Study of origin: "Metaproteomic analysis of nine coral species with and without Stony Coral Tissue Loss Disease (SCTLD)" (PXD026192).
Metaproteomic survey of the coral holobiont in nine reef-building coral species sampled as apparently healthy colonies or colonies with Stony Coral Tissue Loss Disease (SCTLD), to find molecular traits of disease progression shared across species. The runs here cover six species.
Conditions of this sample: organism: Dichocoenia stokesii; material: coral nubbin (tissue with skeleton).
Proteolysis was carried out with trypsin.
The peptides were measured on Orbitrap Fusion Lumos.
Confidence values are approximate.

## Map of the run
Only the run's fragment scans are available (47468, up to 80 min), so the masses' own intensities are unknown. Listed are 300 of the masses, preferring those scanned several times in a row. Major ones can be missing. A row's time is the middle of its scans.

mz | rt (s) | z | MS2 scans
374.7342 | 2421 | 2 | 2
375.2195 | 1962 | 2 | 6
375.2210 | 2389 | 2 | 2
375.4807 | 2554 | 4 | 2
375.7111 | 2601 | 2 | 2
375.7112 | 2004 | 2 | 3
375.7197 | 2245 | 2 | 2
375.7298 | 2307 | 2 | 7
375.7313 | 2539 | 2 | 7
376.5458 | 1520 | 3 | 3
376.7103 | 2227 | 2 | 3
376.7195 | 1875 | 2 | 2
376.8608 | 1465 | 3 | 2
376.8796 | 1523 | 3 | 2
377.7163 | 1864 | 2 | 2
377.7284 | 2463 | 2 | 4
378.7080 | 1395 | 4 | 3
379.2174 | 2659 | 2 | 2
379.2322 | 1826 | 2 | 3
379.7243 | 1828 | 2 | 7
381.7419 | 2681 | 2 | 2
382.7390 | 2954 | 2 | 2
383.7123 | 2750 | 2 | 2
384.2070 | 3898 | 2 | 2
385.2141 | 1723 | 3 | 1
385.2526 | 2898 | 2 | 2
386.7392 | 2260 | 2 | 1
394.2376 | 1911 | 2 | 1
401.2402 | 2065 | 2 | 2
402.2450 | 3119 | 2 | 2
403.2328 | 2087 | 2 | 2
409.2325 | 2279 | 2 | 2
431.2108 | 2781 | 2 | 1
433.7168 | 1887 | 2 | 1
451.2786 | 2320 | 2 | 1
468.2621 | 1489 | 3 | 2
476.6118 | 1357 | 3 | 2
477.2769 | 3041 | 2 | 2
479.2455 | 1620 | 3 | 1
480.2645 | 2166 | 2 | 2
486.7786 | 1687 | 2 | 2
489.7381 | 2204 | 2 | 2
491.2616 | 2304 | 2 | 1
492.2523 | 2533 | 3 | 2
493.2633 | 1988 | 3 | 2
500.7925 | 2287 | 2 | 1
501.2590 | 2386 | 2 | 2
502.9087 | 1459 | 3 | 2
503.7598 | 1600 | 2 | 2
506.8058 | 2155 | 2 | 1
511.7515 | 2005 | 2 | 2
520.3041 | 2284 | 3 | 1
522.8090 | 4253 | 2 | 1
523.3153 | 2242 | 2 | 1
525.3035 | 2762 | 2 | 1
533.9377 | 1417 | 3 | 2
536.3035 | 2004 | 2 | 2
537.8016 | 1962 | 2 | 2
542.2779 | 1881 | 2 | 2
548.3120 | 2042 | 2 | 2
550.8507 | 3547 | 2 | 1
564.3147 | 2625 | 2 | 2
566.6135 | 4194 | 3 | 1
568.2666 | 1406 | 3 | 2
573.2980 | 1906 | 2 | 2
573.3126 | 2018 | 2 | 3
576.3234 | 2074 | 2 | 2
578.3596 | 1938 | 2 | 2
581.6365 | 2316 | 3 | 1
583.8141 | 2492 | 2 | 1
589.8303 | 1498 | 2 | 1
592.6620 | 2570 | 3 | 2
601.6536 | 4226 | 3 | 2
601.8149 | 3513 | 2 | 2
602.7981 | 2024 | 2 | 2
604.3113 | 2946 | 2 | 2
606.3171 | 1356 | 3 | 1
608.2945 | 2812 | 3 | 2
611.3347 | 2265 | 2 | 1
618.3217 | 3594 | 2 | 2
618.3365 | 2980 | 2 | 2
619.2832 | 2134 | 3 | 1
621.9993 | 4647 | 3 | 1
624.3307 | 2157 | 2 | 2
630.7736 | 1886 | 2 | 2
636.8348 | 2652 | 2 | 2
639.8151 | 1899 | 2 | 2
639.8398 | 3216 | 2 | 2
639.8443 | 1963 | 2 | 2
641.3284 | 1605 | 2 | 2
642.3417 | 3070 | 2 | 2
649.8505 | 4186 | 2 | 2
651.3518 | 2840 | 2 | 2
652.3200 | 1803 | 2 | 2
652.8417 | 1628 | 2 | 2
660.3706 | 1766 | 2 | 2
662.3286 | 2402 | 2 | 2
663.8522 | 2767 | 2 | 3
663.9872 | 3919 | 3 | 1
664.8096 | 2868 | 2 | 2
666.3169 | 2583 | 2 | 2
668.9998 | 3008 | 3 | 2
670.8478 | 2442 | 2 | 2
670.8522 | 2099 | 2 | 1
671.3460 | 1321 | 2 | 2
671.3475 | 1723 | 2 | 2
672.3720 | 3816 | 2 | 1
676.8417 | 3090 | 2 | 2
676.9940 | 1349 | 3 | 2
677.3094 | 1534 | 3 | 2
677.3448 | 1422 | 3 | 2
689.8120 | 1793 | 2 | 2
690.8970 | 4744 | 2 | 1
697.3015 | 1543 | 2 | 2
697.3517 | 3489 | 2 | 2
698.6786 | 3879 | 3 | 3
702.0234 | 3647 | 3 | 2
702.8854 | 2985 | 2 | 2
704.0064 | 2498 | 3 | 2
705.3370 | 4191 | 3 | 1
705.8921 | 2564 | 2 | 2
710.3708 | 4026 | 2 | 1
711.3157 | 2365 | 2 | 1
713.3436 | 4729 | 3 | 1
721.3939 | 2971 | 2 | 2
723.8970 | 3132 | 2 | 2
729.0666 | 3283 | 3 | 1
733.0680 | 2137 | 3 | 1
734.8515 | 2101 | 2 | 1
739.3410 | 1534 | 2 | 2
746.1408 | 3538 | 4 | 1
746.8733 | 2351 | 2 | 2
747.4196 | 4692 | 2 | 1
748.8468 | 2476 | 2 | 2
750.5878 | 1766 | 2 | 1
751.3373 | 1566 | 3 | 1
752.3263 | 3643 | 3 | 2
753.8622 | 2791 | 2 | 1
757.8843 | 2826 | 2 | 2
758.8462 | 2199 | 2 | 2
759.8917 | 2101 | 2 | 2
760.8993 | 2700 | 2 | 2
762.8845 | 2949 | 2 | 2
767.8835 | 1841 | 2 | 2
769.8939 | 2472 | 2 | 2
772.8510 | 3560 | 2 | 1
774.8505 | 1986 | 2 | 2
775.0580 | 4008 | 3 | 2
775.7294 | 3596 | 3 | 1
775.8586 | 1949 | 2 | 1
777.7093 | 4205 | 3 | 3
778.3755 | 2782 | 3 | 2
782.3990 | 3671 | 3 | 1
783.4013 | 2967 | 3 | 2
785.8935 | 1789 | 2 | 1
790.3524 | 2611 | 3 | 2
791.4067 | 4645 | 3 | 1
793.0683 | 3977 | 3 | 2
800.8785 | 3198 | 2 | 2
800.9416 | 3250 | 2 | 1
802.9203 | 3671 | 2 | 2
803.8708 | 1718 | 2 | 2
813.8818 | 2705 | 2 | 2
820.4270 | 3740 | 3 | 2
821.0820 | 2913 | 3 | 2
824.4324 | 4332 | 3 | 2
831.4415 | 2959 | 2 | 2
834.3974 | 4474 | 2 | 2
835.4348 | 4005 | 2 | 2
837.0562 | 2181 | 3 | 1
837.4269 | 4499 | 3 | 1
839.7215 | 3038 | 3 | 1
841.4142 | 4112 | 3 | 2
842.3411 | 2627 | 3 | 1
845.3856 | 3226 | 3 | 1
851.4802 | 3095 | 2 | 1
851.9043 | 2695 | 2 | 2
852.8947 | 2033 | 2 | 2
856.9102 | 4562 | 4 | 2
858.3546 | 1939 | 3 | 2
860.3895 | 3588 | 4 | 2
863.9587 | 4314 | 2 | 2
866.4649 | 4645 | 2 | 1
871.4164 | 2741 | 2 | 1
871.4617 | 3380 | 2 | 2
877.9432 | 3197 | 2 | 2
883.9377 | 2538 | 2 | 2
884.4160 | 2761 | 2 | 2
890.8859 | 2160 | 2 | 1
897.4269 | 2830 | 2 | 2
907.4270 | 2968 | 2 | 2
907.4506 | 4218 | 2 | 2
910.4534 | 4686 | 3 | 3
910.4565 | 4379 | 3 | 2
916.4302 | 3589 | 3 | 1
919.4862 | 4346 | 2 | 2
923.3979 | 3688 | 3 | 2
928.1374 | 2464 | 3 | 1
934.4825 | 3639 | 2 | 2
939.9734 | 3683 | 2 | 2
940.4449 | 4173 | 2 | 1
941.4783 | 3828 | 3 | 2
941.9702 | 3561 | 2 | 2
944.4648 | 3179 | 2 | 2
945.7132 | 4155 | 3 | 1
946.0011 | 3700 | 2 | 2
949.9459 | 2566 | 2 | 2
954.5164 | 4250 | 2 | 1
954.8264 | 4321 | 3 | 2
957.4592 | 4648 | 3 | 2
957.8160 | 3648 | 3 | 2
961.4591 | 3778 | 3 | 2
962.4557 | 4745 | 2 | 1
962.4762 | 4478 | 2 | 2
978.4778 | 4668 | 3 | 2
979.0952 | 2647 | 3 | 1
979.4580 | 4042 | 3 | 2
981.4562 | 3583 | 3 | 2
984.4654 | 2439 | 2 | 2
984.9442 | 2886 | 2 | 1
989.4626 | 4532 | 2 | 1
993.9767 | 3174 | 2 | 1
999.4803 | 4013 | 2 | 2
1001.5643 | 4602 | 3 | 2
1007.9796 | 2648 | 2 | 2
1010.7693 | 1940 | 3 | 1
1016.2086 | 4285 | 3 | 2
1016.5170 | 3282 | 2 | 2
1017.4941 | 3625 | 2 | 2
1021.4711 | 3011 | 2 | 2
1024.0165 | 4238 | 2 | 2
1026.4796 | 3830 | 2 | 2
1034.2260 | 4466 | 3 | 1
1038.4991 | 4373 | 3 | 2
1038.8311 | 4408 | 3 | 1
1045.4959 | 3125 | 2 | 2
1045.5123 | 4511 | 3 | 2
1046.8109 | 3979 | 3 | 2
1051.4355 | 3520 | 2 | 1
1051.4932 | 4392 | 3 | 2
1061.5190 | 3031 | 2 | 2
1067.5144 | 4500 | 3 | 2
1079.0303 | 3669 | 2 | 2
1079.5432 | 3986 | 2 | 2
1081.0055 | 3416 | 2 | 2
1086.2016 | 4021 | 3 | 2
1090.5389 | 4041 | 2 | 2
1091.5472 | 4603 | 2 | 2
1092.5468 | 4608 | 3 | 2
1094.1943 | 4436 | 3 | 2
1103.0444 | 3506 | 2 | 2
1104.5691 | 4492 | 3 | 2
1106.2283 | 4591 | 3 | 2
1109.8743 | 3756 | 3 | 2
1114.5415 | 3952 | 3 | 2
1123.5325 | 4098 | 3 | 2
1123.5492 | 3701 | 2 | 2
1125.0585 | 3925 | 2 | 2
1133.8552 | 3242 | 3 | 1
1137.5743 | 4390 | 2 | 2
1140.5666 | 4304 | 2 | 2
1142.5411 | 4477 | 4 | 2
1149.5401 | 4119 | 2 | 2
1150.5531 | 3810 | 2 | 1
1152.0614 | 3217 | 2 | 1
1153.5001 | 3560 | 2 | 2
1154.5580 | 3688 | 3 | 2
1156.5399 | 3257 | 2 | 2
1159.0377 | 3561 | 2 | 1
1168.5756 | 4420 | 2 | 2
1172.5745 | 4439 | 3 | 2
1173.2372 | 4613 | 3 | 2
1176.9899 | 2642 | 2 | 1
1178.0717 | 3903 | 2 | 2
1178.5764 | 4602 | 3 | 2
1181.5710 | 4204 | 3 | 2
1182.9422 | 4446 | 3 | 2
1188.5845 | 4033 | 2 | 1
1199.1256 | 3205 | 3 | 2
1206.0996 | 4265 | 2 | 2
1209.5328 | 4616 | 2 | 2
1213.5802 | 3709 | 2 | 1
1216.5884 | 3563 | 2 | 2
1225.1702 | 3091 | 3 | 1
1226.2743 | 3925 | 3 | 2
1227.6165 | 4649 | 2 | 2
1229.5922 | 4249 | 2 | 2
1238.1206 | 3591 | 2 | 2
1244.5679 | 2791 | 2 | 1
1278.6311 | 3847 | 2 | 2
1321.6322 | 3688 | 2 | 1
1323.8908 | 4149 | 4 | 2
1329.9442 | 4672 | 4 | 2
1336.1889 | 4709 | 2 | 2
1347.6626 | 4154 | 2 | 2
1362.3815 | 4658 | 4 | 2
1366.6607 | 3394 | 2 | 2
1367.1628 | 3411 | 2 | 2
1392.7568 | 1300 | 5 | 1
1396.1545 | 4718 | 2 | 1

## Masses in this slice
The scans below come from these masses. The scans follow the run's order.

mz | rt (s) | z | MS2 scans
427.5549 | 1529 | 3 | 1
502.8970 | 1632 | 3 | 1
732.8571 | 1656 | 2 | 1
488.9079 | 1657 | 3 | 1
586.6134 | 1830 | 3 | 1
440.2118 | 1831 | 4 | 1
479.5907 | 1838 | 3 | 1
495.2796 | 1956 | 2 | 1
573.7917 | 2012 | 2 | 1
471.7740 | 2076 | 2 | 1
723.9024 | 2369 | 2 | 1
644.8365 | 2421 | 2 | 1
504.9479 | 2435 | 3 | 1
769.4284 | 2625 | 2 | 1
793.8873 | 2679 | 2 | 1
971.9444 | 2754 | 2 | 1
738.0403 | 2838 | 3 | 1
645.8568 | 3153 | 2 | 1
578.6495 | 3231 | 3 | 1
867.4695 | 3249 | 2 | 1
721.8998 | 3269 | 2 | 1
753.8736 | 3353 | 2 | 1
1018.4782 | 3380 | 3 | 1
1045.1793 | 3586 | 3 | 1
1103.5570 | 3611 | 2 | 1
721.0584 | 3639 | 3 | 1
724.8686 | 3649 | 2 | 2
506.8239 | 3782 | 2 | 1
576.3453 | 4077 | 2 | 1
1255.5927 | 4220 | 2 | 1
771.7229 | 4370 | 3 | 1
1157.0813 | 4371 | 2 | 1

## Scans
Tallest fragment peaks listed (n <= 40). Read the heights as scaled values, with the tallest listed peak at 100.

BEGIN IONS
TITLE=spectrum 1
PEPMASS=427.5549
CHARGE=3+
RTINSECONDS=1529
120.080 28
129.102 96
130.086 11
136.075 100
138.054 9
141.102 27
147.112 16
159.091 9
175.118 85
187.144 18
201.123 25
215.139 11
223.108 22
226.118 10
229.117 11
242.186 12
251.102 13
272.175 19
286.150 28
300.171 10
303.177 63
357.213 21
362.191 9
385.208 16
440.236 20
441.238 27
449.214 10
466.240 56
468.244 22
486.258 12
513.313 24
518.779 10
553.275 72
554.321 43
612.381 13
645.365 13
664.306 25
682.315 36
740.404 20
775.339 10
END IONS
Peak identities: 175.12 is y1 +R; 303.18 is y2 +Q; 466.24 is y3 +Y; 553.28 is y4 +S; 682.32 is y5 +E; 242.19 is b2 +LK; 357.21 is b3 +D; 300.17 is b5++ +LE; 286.15 is y2-NH3; 449.21 is y3-NH3; 664.31 is y5-H2O; 201.12 is int. DL-CO; 223.11 is int. SY-CO; 229.12 is int. DL; 251.10 is int. SY; 486.26 is int. KDLE; 136.08 is Y immonium
Top hit: LKDLEESYQR (confidence 98%)

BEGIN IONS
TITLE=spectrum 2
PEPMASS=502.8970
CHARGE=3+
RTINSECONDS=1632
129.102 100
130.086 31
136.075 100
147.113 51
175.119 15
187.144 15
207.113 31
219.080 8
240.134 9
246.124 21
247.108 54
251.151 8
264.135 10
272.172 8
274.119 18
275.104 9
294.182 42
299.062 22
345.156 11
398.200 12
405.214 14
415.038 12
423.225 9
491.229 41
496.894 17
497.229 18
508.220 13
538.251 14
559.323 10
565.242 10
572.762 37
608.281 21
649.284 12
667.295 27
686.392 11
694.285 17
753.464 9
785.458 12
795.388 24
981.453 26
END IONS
Peak identities: 147.11 is y1 +K; 294.18 is y2 +F; 423.23 is y3 +E; 538.25 is y4 +D; 667.30 is y5 +E; 795.39 is y6 +K; 398.20 is y6++; 981.45 is y8 +GE; 491.23 is y8++; 572.76 is y9++ +Y; 608.28 is y10++ +A; 129.10 is y1-H2O; 130.09 is y1-NH3; 405.21 is y3-H2O; 649.28 is y5-H2O; 274.12 is b2-H2O; 275.10 is b2-NH3; 345.16 is b3-H2O; 508.22 is b4-H2O; 565.24 is b5-H2O; 694.29 is b6-H2O; 264.14 is a2; 496.89 is parent-H2O+++; 136.08 is Y immonium; 497.23 is parent-H2O+++ 13C
Top hit: QYAYGEKEDEFK (confidence 99%)

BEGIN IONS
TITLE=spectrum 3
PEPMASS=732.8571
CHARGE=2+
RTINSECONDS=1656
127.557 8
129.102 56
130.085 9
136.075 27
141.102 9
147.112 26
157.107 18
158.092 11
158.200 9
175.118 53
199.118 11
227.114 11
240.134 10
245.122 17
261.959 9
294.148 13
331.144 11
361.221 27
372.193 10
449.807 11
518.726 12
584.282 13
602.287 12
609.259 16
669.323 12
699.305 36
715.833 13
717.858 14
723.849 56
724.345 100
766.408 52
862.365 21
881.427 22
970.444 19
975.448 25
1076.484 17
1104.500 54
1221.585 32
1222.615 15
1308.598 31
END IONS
Peak identities: 175.12 is y1 +R; 361.22 is y3 +VS; 766.41 is y6 +YIE; 881.43 is y7 +D; 1221.59 is y10 +PNE; 1308.60 is y11 +S; 584.28 is b5; 699.31 is b6 +D; 862.37 is b7 +Y; 975.45 is b8 +I; 1104.50 is b9 +E; 602.29 is b10++ +V; 157.11 is y1-H2O; 158.09 is y1-NH3; 245.12 is y2-NH3; 227.11 is b2-NH3; 723.85 is parent-H2O++; 724.35 is parent-NH3++; 136.08 is Y immonium
Top hit: RSPNEDYIEVSR (confidence 99%)

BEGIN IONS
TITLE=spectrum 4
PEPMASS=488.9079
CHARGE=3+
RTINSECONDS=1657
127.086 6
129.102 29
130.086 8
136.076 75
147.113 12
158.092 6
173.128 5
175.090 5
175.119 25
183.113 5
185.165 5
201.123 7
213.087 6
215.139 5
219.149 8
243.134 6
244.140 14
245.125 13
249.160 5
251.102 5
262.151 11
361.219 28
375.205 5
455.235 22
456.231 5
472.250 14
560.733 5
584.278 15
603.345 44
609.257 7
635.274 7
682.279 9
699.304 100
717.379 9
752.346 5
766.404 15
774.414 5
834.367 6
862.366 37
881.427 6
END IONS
Same neutral mass as scan 3, at another charge and at about the same time. The peaks in common include scan 3's b5, b6, b7, y1, y3, y6 and y7.
Peak identities: 175.12 is y1 +R; 262.15 is y2 +S; 361.22 is y3 +V; 603.35 is y5 +IE; 766.40 is y6 +Y; 881.43 is y7 +D; 244.14 is b2 +RS; 455.24 is b4 +PN; 584.28 is b5 +E; 699.30 is b6 +D; 862.37 is b7 +Y; 158.09 is y1-NH3; 245.13 is y2-NH3; 472.25 is y4-H2O; 682.28 is b6-NH3; 834.37 is a7; 215.14 is int. IE-CO; 243.13 is int. IE; 136.08 is Y immonium
Top hit: RSPNEDYIEVSR (confidence 99%)

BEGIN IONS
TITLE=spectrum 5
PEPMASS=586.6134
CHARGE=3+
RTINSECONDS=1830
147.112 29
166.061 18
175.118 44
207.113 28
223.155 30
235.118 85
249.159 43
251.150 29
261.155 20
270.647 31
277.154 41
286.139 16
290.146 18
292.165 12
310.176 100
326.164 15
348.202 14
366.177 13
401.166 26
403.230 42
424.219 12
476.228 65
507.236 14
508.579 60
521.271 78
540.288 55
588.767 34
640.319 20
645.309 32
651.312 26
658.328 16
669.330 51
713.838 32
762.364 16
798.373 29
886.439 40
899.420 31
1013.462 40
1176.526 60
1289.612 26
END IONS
Peak identities: 175.12 is y1 +R; 290.15 is y2 +D; 403.23 is y3 +I; 540.29 is y4 +H; 270.65 is y4++; 669.33 is y5 +E; 798.37 is y6 +E; 899.42 is y7 +T; 1013.46 is y8 +N; 507.24 is y8++; 1176.53 is y9 +Y; 588.77 is y9++; 1289.61 is y10 +I; 645.31 is y10++; 713.84 is y11++ +H; 476.23 is y11+++; 762.36 is y12++ +P; 508.58 is y12+++; 326.16 is y5-H2O++; 207.11 is a2; 223.16 is int. HI-CO; 235.12 is int. PH; 249.16 is int. IY-CO; 251.15 is int. HI; 277.15 is int. IY; 348.20 is int. PHI; 366.18 is int. HID
Top hit: FSPHIYNTEEHIDR (confidence 99%)

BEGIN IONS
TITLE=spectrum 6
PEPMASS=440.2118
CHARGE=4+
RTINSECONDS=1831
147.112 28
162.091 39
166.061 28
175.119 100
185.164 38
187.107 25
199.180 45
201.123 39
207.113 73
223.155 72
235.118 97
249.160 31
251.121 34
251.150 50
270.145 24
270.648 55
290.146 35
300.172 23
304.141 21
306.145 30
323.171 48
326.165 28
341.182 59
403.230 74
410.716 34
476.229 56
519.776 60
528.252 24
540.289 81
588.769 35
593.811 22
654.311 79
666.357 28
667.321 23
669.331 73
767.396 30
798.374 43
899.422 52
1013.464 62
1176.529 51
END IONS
The same neutral mass as scan 5, in a different charge state and at about the same time. The peaks in common include scan 5's y4++, y5, y6, y7, y8, y9, y9++ and y11+++.
Peak identities: 175.12 is y1 +R; 290.15 is y2 +D; 403.23 is y3 +I; 540.29 is y4 +H; 270.65 is y4++; 669.33 is y5 +E; 798.37 is y6 +E; 899.42 is y7 +T; 1013.46 is y8 +N; 1176.53 is y9 +Y; 588.77 is y9++; 476.23 is y11+++ +HI; 326.17 is y5-H2O++; 207.11 is a2; 223.16 is int. HI-CO; 235.12 is int. PH; 251.15 is int. HI
Top hit: FSPHIYNTEEHIDR (confidence 99%)

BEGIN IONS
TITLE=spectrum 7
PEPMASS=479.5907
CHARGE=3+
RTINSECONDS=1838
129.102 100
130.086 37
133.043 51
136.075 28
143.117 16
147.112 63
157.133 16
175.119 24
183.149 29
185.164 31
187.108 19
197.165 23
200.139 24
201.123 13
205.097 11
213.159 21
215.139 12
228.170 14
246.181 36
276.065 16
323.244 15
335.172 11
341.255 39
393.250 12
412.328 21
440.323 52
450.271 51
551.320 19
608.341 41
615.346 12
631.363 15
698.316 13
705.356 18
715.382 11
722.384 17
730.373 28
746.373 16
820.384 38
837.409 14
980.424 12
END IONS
Peak identities: 147.11 is y1 +K; 246.18 is y2 +V; 393.25 is y3 +F; 450.27 is y4 +G; 551.32 is y5 +T; 608.34 is y6 +G; 722.38 is y7 +N; 837.41 is y8 +D; 228.17 is b2 +KV; 341.26 is b3 +L; 440.32 is b4 +V; 715.38 is b6 +C(cam)D; 129.10 is y1-H2O; 130.09 is y1-NH3; 705.36 is y7-NH3; 820.38 is y8-NH3; 980.42 is y9-NH3; 323.24 is b3-H2O; 412.33 is a4; 185.16 is int. VL-CO; 205.10 is int. GF; 213.16 is int. VL; 276.07 is int. C(cam)D; 133.04 is C(cam) immonium
Top hit: KVLVC(cam)DNGTGFVK (confidence 99%)

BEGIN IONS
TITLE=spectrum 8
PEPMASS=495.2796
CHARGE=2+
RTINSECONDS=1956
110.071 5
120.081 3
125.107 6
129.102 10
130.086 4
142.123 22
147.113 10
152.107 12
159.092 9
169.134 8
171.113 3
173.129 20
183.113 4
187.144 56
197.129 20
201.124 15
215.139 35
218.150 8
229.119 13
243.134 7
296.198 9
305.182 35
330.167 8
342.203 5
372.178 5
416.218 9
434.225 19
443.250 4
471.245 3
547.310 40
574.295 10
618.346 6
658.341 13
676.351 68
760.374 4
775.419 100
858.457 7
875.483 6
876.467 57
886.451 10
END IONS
Peak identities: 147.11 is y1 +K; 218.15 is y2 +A; 305.18 is y3 +S; 547.31 is y5 +EL; 775.42 is y7 +LD; 876.47 is y8 +T; 215.14 is b2 +LT; 443.25 is b4 +LD; 129.10 is y1-H2O; 130.09 is y1-NH3; 201.12 is y2-NH3; 858.46 is y8-H2O; 197.13 is b2-H2O; 187.14 is a2; 229.12 is int. LD; 243.13 is int. EL; 330.17 is int. TLD; 471.25 is int. LDEL
Top hit: LTLDELSAK (confidence 80%); or LTLDLESAK (confidence 15%)

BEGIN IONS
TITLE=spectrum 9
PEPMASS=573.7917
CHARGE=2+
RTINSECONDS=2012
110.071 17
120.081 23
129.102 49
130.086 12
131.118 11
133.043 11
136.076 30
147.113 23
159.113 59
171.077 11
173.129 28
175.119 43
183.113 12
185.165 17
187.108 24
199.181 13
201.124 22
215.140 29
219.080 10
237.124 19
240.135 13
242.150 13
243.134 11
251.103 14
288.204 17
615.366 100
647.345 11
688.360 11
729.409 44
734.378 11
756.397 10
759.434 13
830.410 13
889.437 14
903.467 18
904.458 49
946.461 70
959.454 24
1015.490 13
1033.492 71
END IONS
Peak identities: 175.12 is y1 +R; 288.20 is y2 +L; 615.37 is y5 +PMV; 729.41 is y6 +N; 889.44 is y7 +C(cam); 946.46 is y8 +G; 1033.49 is y9 +S; 201.12 is b2 +LS; 1015.49 is y9-H2O; 183.11 is b2-H2O; 240.14 is b3-H2O; 173.13 is a2; 133.04 is C(cam) immonium
Top hit: LSGC(cam)NPMVLR (confidence 99%)

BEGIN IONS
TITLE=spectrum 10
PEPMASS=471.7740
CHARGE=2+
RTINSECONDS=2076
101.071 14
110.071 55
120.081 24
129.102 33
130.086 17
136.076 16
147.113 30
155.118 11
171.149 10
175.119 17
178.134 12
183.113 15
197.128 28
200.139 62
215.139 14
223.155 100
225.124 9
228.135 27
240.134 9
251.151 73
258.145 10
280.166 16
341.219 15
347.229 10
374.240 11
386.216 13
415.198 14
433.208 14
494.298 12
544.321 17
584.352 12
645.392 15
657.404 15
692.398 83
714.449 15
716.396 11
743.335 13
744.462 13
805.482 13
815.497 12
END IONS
Peak identities: 147.11 is y1 +K; 347.23 is y3 +SL; 494.30 is y4 +F; 692.40 is y6 +PT; 805.48 is y7 +L; 251.15 is b2 +HL; 129.10 is y1-H2O; 130.09 is y1-NH3; 223.16 is a2; 433.21 is int. PTFS; 110.07 is H immonium; 120.08 is F immonium
Top hit: HLPTFSLK (confidence 98%)

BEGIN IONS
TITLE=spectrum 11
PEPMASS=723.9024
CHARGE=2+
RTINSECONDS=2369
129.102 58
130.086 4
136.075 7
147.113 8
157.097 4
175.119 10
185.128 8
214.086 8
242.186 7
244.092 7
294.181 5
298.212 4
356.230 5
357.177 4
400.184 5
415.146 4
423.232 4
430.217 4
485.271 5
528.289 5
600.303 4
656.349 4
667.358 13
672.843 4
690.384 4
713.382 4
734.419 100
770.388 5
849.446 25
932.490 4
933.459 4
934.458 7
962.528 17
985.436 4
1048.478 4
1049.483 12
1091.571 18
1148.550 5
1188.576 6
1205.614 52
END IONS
Peak identities: no assignments
Top hit: none found

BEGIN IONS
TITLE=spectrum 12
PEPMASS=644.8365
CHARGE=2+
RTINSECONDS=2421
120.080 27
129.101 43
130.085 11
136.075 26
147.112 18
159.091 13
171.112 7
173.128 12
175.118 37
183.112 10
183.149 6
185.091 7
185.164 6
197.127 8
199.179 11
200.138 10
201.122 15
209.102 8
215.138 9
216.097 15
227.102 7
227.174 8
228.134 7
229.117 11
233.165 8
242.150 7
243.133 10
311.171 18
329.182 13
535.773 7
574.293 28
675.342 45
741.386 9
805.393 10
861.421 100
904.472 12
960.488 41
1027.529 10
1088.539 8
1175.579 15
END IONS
Peak identities: no assignments
Top hit: none found

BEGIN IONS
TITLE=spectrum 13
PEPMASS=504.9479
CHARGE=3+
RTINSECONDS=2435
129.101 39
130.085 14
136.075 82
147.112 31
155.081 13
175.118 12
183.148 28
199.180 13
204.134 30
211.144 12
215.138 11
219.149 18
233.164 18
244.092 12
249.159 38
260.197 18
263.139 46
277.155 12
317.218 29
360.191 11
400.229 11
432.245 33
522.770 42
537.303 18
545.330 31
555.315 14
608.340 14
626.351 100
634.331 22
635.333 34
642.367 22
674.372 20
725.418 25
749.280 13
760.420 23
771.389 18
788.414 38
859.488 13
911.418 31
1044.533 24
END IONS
Peak identities: 147.11 is y1 +K; 204.13 is y2 +G; 317.22 is y3 +L; 432.25 is y4 +D; 545.33 is y5 +L; 674.37 is y6 +E; 788.41 is y7 +N; 555.32 is b5; 626.35 is b6 +A; 725.42 is b7 +V; 129.10 is y1-H2O; 130.09 is y1-NH3; 771.39 is y7-NH3; 635.33 is y12-H2O++; 537.30 is b5-H2O; 608.34 is b6-H2O; 215.14 is int. LT; 244.09 is int. NE
Top hit: KPDLTAVNELDLGK (confidence 99%)

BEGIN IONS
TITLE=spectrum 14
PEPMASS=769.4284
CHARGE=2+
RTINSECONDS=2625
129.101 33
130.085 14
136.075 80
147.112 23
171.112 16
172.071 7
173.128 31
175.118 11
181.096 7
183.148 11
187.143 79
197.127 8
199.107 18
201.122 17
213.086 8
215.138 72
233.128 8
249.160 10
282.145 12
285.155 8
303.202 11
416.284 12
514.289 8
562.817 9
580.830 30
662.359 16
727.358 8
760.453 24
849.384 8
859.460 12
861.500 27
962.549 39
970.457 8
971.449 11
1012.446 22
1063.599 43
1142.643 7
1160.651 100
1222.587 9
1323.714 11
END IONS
Peak identities: 147.11 is y1 +K; 303.20 is y3 +GV; 416.28 is y4 +L; 760.45 is y8; 861.50 is y9 +T; 962.55 is y10 +T; 1063.60 is y11 +T; 1160.65 is y12 +P; 580.83 is y12++; 1323.71 is y13 +Y; 662.36 is y13++; 215.14 is b2 +TL; 129.10 is y1-H2O; 130.09 is y1-NH3; 1142.64 is y12-H2O; 197.13 is b2-H2O; 187.14 is a2; 171.11 is int. LG; 181.10 is int. PT-H2O; 199.11 is int. PT; 136.08 is Y immonium
Top hit: TLYPTTTGTSVLGVK (confidence 99%)

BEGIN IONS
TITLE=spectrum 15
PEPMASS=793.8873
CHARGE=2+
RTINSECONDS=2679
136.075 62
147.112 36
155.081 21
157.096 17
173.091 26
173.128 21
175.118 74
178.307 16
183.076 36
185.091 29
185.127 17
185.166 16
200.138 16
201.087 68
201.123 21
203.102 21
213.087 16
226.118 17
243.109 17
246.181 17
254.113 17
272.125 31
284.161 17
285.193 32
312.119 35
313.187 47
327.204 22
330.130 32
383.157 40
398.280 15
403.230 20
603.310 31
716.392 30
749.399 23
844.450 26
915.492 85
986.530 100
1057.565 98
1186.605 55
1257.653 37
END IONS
Peak identities: 175.12 is y1 +R; 403.23 is y3 +LD; 603.31 is y5 +AE; 716.39 is y6 +I; 844.45 is y7 +Q; 915.49 is y8 +A; 986.53 is y9 +A; 1057.57 is y10 +A; 1186.61 is y11 +E; 1257.65 is y12 +A; 201.09 is b2 +EA; 330.13 is b3 +E; 183.08 is b2-H2O; 312.12 is b3-H2O; 383.16 is b4-H2O; 173.09 is a2; 185.13 is int. IA; 254.11 is int. AEA-H2O; 272.13 is int. AEA; 313.19 is int. AQI
Top hit: EAEAEAAAQIAELDR (confidence 99%)

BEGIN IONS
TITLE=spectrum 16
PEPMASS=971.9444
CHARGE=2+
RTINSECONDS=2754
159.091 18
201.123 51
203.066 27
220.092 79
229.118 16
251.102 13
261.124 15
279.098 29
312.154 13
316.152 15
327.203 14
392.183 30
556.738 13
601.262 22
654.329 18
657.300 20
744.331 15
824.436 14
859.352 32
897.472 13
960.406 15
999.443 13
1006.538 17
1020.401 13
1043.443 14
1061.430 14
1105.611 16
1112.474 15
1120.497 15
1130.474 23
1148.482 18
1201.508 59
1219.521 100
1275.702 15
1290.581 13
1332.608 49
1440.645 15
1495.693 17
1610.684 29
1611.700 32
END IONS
Peak identities: 220.09 is y2 +SN; 657.30 is b6; 744.33 is b7 +S; 859.35 is b8 +D; 960.41 is b9 +T; 1148.48 is b11 +TS; 1219.52 is b12 +A; 1332.61 is b13 +I; 1610.68 is b15 +YD; 203.07 is y2-NH3; 316.15 is y3-NH3; 1043.44 is b10-H2O; 1130.47 is b11-H2O; 1201.51 is b12-H2O; 601.26 is b12-H2O++; 1120.50 is a11; 201.12 is int. IS; 229.12 is int. DI; 251.10 is int. YD-CO; 279.10 is int. YD; 392.18 is int. IYD; 1611.70 is b15 13C
Top hit: GLYGEHSDTTSAIYDISN (confidence 90%)

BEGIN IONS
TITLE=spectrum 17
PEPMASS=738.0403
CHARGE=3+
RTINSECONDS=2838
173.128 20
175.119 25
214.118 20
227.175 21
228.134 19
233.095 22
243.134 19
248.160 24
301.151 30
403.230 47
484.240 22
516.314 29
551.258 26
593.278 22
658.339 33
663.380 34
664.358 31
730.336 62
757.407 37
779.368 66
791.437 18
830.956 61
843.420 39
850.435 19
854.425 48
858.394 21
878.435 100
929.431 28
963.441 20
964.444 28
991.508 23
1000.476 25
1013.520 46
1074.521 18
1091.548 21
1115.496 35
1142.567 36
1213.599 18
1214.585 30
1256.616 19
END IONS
Peak identities: 248.16 is y2 +TK; 593.28 is y5 +DTE; 730.34 is y6 +H; 843.42 is y7 +I; 1013.52 is y9 +GI; 1142.57 is y10 +E; 1213.60 is y11 +A; 658.34 is b6; 757.41 is b7 +V; 1256.62 is b12; 854.43 is b8-NH3
Top hit: KDLTEAVNQAEGIIHDTETK (confidence 99%)

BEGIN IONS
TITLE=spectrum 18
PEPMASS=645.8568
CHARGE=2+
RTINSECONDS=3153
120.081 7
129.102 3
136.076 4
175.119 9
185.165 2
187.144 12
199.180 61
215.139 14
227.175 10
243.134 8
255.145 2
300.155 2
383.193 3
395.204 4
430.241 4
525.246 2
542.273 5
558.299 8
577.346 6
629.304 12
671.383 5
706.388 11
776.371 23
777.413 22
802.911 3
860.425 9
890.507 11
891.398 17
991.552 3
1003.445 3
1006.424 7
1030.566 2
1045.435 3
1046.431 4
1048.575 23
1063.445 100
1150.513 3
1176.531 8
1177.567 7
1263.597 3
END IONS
Peak identities: 175.12 is y1 +R; 577.35 is y5; 706.39 is y6 +E; 890.51 is y8 +LA; 991.55 is y9 +T; 1048.58 is y10 +G; 243.13 is b2 +LE; 300.16 is b3 +G; 1030.57 is y10-H2O; 383.19 is b4-H2O; 215.14 is a2; 120.08 is F immonium
Top hit: LEGTLAEFAALR (confidence 99%)
Likely co-fragmented peptide: TLDSWRDEFLIQASPR (3+, m/z 645.33): 430.24 is y4; 558.30 is y5; 671.38 is y6; 1003.45 is b8; 1150.51 is b9; 1263.60 is b10

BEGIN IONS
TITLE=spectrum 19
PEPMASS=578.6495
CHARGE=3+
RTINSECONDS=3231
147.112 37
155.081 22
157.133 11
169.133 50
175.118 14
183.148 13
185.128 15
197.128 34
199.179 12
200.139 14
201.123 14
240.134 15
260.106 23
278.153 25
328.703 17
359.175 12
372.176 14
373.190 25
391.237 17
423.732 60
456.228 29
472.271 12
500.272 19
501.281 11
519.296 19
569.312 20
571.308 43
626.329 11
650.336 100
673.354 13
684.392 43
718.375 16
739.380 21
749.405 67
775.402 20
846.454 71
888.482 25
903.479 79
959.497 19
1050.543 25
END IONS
Peak identities: 147.11 is y1 +K; 278.15 is y2 +M; 391.24 is y3 +I; 519.30 is y4 +Q; 650.34 is y5 +M; 749.41 is y6 +V; 846.45 is y7 +P; 423.73 is y7++; 903.48 is y8 +G; 1050.54 is y9 +F; 775.40 is y13++; 185.13 is b2 +IA; 571.31 is b5 +KEE; 684.39 is b6 +I; 888.48 is b8 +FG; 501.28 is y4-H2O; 157.13 is a2; 155.08 is int. GP; 169.13 is int. PV-CO; 197.13 is int. PV; 200.14 is int. AK; 260.11 is int. MQ; 359.18 is int. VMQ; 372.18 is int. EEI; 373.19 is int. MQI; 456.23 is int. PVMQ; 500.27 is int. KEEI; 569.31 is int. PVMQI
Top hit: IAKEEIFGPVMQIMK (confidence 99%)

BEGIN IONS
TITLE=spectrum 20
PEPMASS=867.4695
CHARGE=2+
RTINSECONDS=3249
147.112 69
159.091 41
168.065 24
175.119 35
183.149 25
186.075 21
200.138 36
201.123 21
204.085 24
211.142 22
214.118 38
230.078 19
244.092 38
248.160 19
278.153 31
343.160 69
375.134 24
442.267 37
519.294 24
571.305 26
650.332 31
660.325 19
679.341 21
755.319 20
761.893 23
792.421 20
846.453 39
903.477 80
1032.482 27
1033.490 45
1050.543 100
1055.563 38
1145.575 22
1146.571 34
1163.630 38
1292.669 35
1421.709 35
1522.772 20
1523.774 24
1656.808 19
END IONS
The same neutral mass as scan 19, at another charge and at about the same time. Shared peaks include that scan's b5, y1, y2, y4, y5, y7, y8 and y9.
Peak identities: 147.11 is y1 +K; 278.15 is y2 +M; 519.29 is y4 +QI; 650.33 is y5 +M; 846.45 is y7 +PV; 903.48 is y8 +G; 1050.54 is y9 +F; 1163.63 is y10 +I; 1292.67 is y11 +E; 1421.71 is y12 +E; 442.27 is b4; 571.31 is b5 +E; 200.14 is int. AK
Top hit: IAKEEIFGPVMQIMK (confidence 99%)

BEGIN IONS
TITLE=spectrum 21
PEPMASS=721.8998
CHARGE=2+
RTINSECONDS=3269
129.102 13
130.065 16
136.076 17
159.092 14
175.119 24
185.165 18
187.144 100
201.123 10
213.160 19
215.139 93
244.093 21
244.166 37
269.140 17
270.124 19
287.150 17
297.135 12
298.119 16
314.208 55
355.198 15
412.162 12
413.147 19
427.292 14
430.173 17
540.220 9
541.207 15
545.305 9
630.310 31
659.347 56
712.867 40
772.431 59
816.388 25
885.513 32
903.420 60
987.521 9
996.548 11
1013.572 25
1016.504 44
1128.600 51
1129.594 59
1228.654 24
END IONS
Peak identities: 244.17 is y2 +PK; 630.31 is y6; 816.39 is y7 +W; 903.42 is y8 +S; 1016.50 is y9 +L; 1129.59 is y10 +L; 1228.65 is y11 +V; 215.14 is b2 +TI; 314.21 is b3 +V; 427.29 is b4 +L; 129.10 is y1-H2O; 355.20 is y3-H2O; 187.14 is a2; 185.17 is int. IV-CO; 201.12 is int. LS; 213.16 is int. IV; 159.09 is W immonium
Top hit: TIVLLSWGAEEPK (confidence 99%)

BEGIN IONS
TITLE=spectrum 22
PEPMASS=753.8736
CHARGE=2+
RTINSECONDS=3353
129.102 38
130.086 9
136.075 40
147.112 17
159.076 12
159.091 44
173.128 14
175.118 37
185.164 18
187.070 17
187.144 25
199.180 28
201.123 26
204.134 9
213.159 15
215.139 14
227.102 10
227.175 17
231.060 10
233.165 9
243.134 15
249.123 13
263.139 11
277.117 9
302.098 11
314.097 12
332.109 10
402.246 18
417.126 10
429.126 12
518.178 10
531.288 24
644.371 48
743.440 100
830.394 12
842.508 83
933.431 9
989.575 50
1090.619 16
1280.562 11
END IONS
Peak identities: 175.12 is y1 +R; 402.25 is y3 +NL; 531.29 is y4 +E; 743.44 is y6 +IV; 842.51 is y7 +V; 989.58 is y8 +F; 1090.62 is y9 +T; 187.07 is b2 +AD; 302.10 is b3 +D; 417.13 is b4 +D; 518.18 is b5 +T; 159.08 is a2; 185.16 is int. VI-CO; 213.16 is int. VI; 231.06 is int. DD; 249.12 is int. TF; 314.10 is int. DDT-H2O; 332.11 is int. DDT
Top hit: ADDDTFVIVENLR (confidence 95%)

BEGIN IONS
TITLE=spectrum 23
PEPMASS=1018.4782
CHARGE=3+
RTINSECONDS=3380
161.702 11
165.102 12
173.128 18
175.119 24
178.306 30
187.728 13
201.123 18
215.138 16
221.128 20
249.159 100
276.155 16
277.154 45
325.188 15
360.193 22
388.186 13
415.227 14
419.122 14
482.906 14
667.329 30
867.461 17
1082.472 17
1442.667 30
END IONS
Peak identities: no assignments
Top hit: unassigned

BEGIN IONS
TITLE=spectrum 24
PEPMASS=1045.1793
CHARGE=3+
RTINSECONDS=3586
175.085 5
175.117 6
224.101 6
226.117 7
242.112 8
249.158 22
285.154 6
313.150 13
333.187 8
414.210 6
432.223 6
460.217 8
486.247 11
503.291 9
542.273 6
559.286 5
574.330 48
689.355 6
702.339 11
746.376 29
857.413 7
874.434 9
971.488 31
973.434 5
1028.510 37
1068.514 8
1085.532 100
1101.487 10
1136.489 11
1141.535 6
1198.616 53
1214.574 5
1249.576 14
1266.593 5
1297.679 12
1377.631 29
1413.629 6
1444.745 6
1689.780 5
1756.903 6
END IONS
Peak identities: 175.12 is y1 +R; 333.19 is y3 +TG; 503.29 is y5 +GL; 574.33 is y6 +A; 689.36 is y7 +D; 746.38 is y8 +G; 874.43 is y9 +Q; 971.49 is y10 +P; 486.25 is y10++; 1028.51 is y11 +G; 1085.53 is y12 +G; 1198.62 is y13 +I; 1297.68 is y14 +V; 1444.75 is y15 +F; 1756.90 is y19; 1136.49 is b9; 1249.58 is b10 +L; 1377.63 is b11 +Q; 1689.78 is b15; 857.41 is y9-NH3; 1068.51 is y12-NH3; 1214.57 is b23-NH3++; 249.16 is a2; 224.10 is int. PSG-H2O; 226.12 is int. QP; 242.11 is int. PSG; 313.15 is int. QPS; 414.21 is int. IYH; 460.22 is int. PSGAF; 542.27 is int. YHLQ; 559.29 is int. PSGAFV
Top hit: YLDDS(fo)TIYHLQPSGAFVIGGPQGDAGLTGR (confidence 55%); or YLDDST(fo)IYHLQPSGAFVIGGPQGDAGLTGR (confidence 10%); or (fo)-YLDDSTIYHLQPSGAFVIGGPQGDAGLTGR (confidence 10%)

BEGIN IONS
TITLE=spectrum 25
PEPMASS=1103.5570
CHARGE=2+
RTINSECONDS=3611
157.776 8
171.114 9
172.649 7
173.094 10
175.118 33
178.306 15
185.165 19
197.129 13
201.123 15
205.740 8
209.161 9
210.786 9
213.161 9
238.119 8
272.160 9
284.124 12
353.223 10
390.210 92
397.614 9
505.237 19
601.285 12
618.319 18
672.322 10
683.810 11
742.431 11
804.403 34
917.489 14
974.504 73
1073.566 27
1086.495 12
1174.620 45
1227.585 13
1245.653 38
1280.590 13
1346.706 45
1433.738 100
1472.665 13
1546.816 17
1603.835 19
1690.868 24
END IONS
Peak identities: 175.12 is y1 +R; 390.21 is y4 +AGS; 505.24 is y5 +D; 618.32 is y6 +I; 804.40 is y7 +W; 917.49 is y8 +L; 974.50 is y9 +G; 1073.57 is y10 +V; 1174.62 is y11 +T; 1245.65 is y12 +A; 1346.71 is y13 +T; 1433.74 is y14 +S; 1546.82 is y15 +L; 1603.84 is y16 +G; 1690.87 is y17 +S; 171.11 is b2 +VA; 272.16 is b3 +T; 601.29 is y6-NH3; 173.09 is int. AT; 201.12 is int. LS
Top hit: VATEDSGLSTATVGLWIDAGSR (confidence 99%)

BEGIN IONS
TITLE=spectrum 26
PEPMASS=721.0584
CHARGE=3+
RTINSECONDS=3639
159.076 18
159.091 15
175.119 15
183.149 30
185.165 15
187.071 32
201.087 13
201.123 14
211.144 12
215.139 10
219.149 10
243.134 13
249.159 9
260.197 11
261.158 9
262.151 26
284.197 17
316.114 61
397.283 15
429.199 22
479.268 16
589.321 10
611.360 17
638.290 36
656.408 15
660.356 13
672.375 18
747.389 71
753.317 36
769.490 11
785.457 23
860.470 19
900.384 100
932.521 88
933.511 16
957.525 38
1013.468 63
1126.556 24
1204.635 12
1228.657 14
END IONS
Peak identities: no assignments
Top hit: not identified

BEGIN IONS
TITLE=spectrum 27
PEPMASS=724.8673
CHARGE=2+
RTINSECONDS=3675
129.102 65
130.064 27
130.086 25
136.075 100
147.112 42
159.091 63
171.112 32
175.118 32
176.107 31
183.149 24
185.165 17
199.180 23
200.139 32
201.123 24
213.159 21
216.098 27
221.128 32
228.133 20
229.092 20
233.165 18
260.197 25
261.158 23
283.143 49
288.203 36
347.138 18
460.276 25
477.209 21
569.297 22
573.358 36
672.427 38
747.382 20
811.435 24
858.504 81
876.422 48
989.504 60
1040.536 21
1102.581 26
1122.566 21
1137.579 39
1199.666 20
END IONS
Peak identities: 175.12 is y1 +R; 288.20 is y2 +L; 747.38 is y6; 876.42 is y7 +E; 989.50 is y8 +L; 1102.58 is y9 +I; 216.10 is b2 +QS; 347.14 is b3 +M
Top hit: QSMILEMVNDLR (confidence 95%)
Likely co-fragmented peptide: FTNNIWVLAELK (2+, m/z 724.40): 147.11 is y1; 260.20 is y2; 460.28 is y4; 477.21 is b4; 573.36 is y5; 672.43 is y6; 858.50 is y7

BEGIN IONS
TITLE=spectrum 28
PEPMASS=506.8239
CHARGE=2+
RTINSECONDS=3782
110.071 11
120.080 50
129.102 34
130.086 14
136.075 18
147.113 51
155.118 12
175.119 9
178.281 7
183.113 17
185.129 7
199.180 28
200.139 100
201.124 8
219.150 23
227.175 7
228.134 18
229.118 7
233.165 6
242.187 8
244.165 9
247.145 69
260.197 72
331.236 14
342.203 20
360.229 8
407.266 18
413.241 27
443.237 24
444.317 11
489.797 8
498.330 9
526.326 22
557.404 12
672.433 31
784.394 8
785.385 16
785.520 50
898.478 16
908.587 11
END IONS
Peak identities: 147.11 is y1 +K; 260.20 is y2 +I; 331.24 is y3 +A; 444.32 is y4 +L; 557.40 is y5 +I; 672.43 is y6 +D; 785.52 is y7 +L; 228.13 is b2 +NL; 129.10 is y1-H2O; 130.09 is y1-NH3; 242.19 is y2-H2O; 200.14 is a2; 185.13 is int. LA; 199.18 is int. LL-CO; 201.12 is int. LD-CO; 227.18 is int. LL; 229.12 is int. LD; 342.20 is int. LLD; 413.24 is int. DILA
Top hit: NLLDILAIK (confidence 99%)

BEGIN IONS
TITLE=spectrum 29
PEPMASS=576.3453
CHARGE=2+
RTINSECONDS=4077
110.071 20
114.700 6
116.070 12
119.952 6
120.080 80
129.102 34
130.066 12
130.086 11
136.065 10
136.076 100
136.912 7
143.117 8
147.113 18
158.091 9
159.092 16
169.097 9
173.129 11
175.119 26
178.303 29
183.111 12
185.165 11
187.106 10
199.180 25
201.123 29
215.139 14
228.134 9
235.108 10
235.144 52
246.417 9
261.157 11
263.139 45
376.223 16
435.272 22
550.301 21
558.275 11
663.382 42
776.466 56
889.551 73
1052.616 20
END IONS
Peak identities: 175.12 is y1 +R; 435.27 is y3 +FL; 550.30 is y4 +D; 663.38 is y5 +L; 776.47 is y6 +I; 889.55 is y7 +L; 1052.62 is y8 +Y; 263.14 is b2 +VY; 376.22 is b3 +L; 158.09 is y1-NH3; 235.14 is a2; 261.16 is int. FL; 120.08 is F immonium; 136.08 is Y immonium
Top hit: VYLILDFLR (confidence 99%)

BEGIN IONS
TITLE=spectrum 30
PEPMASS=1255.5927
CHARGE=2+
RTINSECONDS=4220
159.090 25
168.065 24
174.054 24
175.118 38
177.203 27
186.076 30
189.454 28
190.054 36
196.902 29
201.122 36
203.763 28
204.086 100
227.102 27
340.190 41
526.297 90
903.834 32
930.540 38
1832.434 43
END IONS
Peak identities: no assignments
Top hit: unknown

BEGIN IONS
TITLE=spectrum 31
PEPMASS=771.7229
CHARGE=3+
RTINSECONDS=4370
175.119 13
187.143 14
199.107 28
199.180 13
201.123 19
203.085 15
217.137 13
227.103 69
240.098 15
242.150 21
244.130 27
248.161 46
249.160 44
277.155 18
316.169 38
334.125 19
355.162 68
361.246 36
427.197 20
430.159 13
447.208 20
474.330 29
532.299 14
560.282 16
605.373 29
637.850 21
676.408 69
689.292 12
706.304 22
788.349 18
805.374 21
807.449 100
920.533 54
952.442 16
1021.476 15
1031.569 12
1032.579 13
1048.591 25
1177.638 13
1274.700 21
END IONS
Peak identities: 248.16 is y2 +TK; 361.25 is y3 +L; 474.33 is y4 +L; 605.37 is y5 +M; 676.41 is y6 +A; 807.45 is y7 +M; 920.53 is y8 +I; 1048.59 is y9 +Q; 1177.64 is y10 +E; 637.85 is y11++ +P; 277.16 is b2 +YL; 706.30 is b6; 805.37 is b7 +V; 952.44 is b8 +F; 1031.57 is y9-NH3; 316.17 is b3-H2O; 788.35 is b7-NH3; 249.16 is a2; 199.11 is int. PE-CO; 203.09 is int. MA; 227.10 is int. PE; 242.15 is int. QI; 334.13 is int. MAM; 355.16 is int. PEQ; 430.16 is int. GNEE; 447.21 is int. IMAM; 1032.58 is y9-NH3 13C
Top hit: YLGNEEVFSPEQIMAMLLTK (confidence 99%)

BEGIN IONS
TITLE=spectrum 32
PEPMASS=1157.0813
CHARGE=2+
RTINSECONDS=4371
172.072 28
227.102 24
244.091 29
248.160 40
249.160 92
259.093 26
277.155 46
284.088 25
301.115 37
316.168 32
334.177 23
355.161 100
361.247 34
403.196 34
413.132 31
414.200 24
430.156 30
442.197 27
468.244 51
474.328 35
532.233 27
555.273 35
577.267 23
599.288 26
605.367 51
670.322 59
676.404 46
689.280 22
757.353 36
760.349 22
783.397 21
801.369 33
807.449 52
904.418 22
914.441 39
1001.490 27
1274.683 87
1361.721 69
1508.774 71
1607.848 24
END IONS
The same neutral mass as scan 31, at another charge and at about the same time. Shared peaks include scan 31's b2, y2, y3, y4, y5, y6 and y7.
Peak identities: 248.16 is y2 +TK; 361.25 is y3 +L; 474.33 is y4 +L; 605.37 is y5 +M; 676.40 is y6 +A; 807.45 is y7 +M; 1274.68 is y11; 1361.72 is y12 +S; 1508.77 is y13 +F; 1607.85 is y14 +V; 277.16 is b2 +YL; 334.18 is b3 +G; 577.27 is b5 +NE; 316.17 is b3-H2O; 689.28 is b6-NH3; 249.16 is a2; 172.07 is int. GN; 227.10 is int. PE; 244.09 is int. NE; 259.09 is int. EE; 301.12 is int. GNE; 355.16 is int. PEQ; 414.20 is int. LGNE; 430.16 is int. GNEE; 468.24 is int. PEQI; 599.29 is int. PEQIM; 670.32 is int. PEQIMA
Top hit: YLGNEEVFSPEQIMAMLLTK (confidence 99%)

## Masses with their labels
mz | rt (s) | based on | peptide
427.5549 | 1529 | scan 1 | LKDLEESYQR
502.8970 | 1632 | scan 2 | QYAYGEKEDEFK
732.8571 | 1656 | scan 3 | RSPNEDYIEVSR
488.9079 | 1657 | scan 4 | RSPNEDYIEVSR
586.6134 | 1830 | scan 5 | FSPHIYNTEEHIDR
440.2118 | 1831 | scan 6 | FSPHIYNTEEHIDR
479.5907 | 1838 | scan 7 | KVLVC(cam)DNGTGFVK
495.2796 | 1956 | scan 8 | LTLDELSAK (uncertain)
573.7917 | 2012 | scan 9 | LSGC(cam)NPMVLR
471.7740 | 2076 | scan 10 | HLPTFSLK
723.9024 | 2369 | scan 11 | unlabelled
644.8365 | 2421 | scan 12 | unlabelled
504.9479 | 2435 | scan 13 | KPDLTAVNELDLGK
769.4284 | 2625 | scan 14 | TLYPTTTGTSVLGVK
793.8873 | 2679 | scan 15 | EAEAEAAAQIAELDR
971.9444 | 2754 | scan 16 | GLYGEHSDTTSAIYDISN
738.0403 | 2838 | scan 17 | KDLTEAVNQAEGIIHDTETK
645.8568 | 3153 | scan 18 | LEGTLAEFAALR
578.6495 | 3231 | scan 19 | IAKEEIFGPVMQIMK
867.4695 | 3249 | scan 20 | IAKEEIFGPVMQIMK
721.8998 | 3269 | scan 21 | TIVLLSWGAEEPK
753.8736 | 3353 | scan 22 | ADDDTFVIVENLR
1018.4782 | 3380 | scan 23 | unlabelled
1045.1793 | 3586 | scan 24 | YLDDS(fo)TIYHLQPSGAFVIGGPQGDAGLTGR (uncertain)
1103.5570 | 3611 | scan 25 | VATEDSGLSTATVGLWIDAGSR
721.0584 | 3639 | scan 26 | unlabelled
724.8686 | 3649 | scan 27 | QSMILEMVNDLR
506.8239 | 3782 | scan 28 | NLLDILAIK
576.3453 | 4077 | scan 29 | VYLILDFLR
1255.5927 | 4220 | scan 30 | unlabelled
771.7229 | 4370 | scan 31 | YLGNEEVFSPEQIMAMLLTK
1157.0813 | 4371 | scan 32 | YLGNEEVFSPEQIMAMLLTK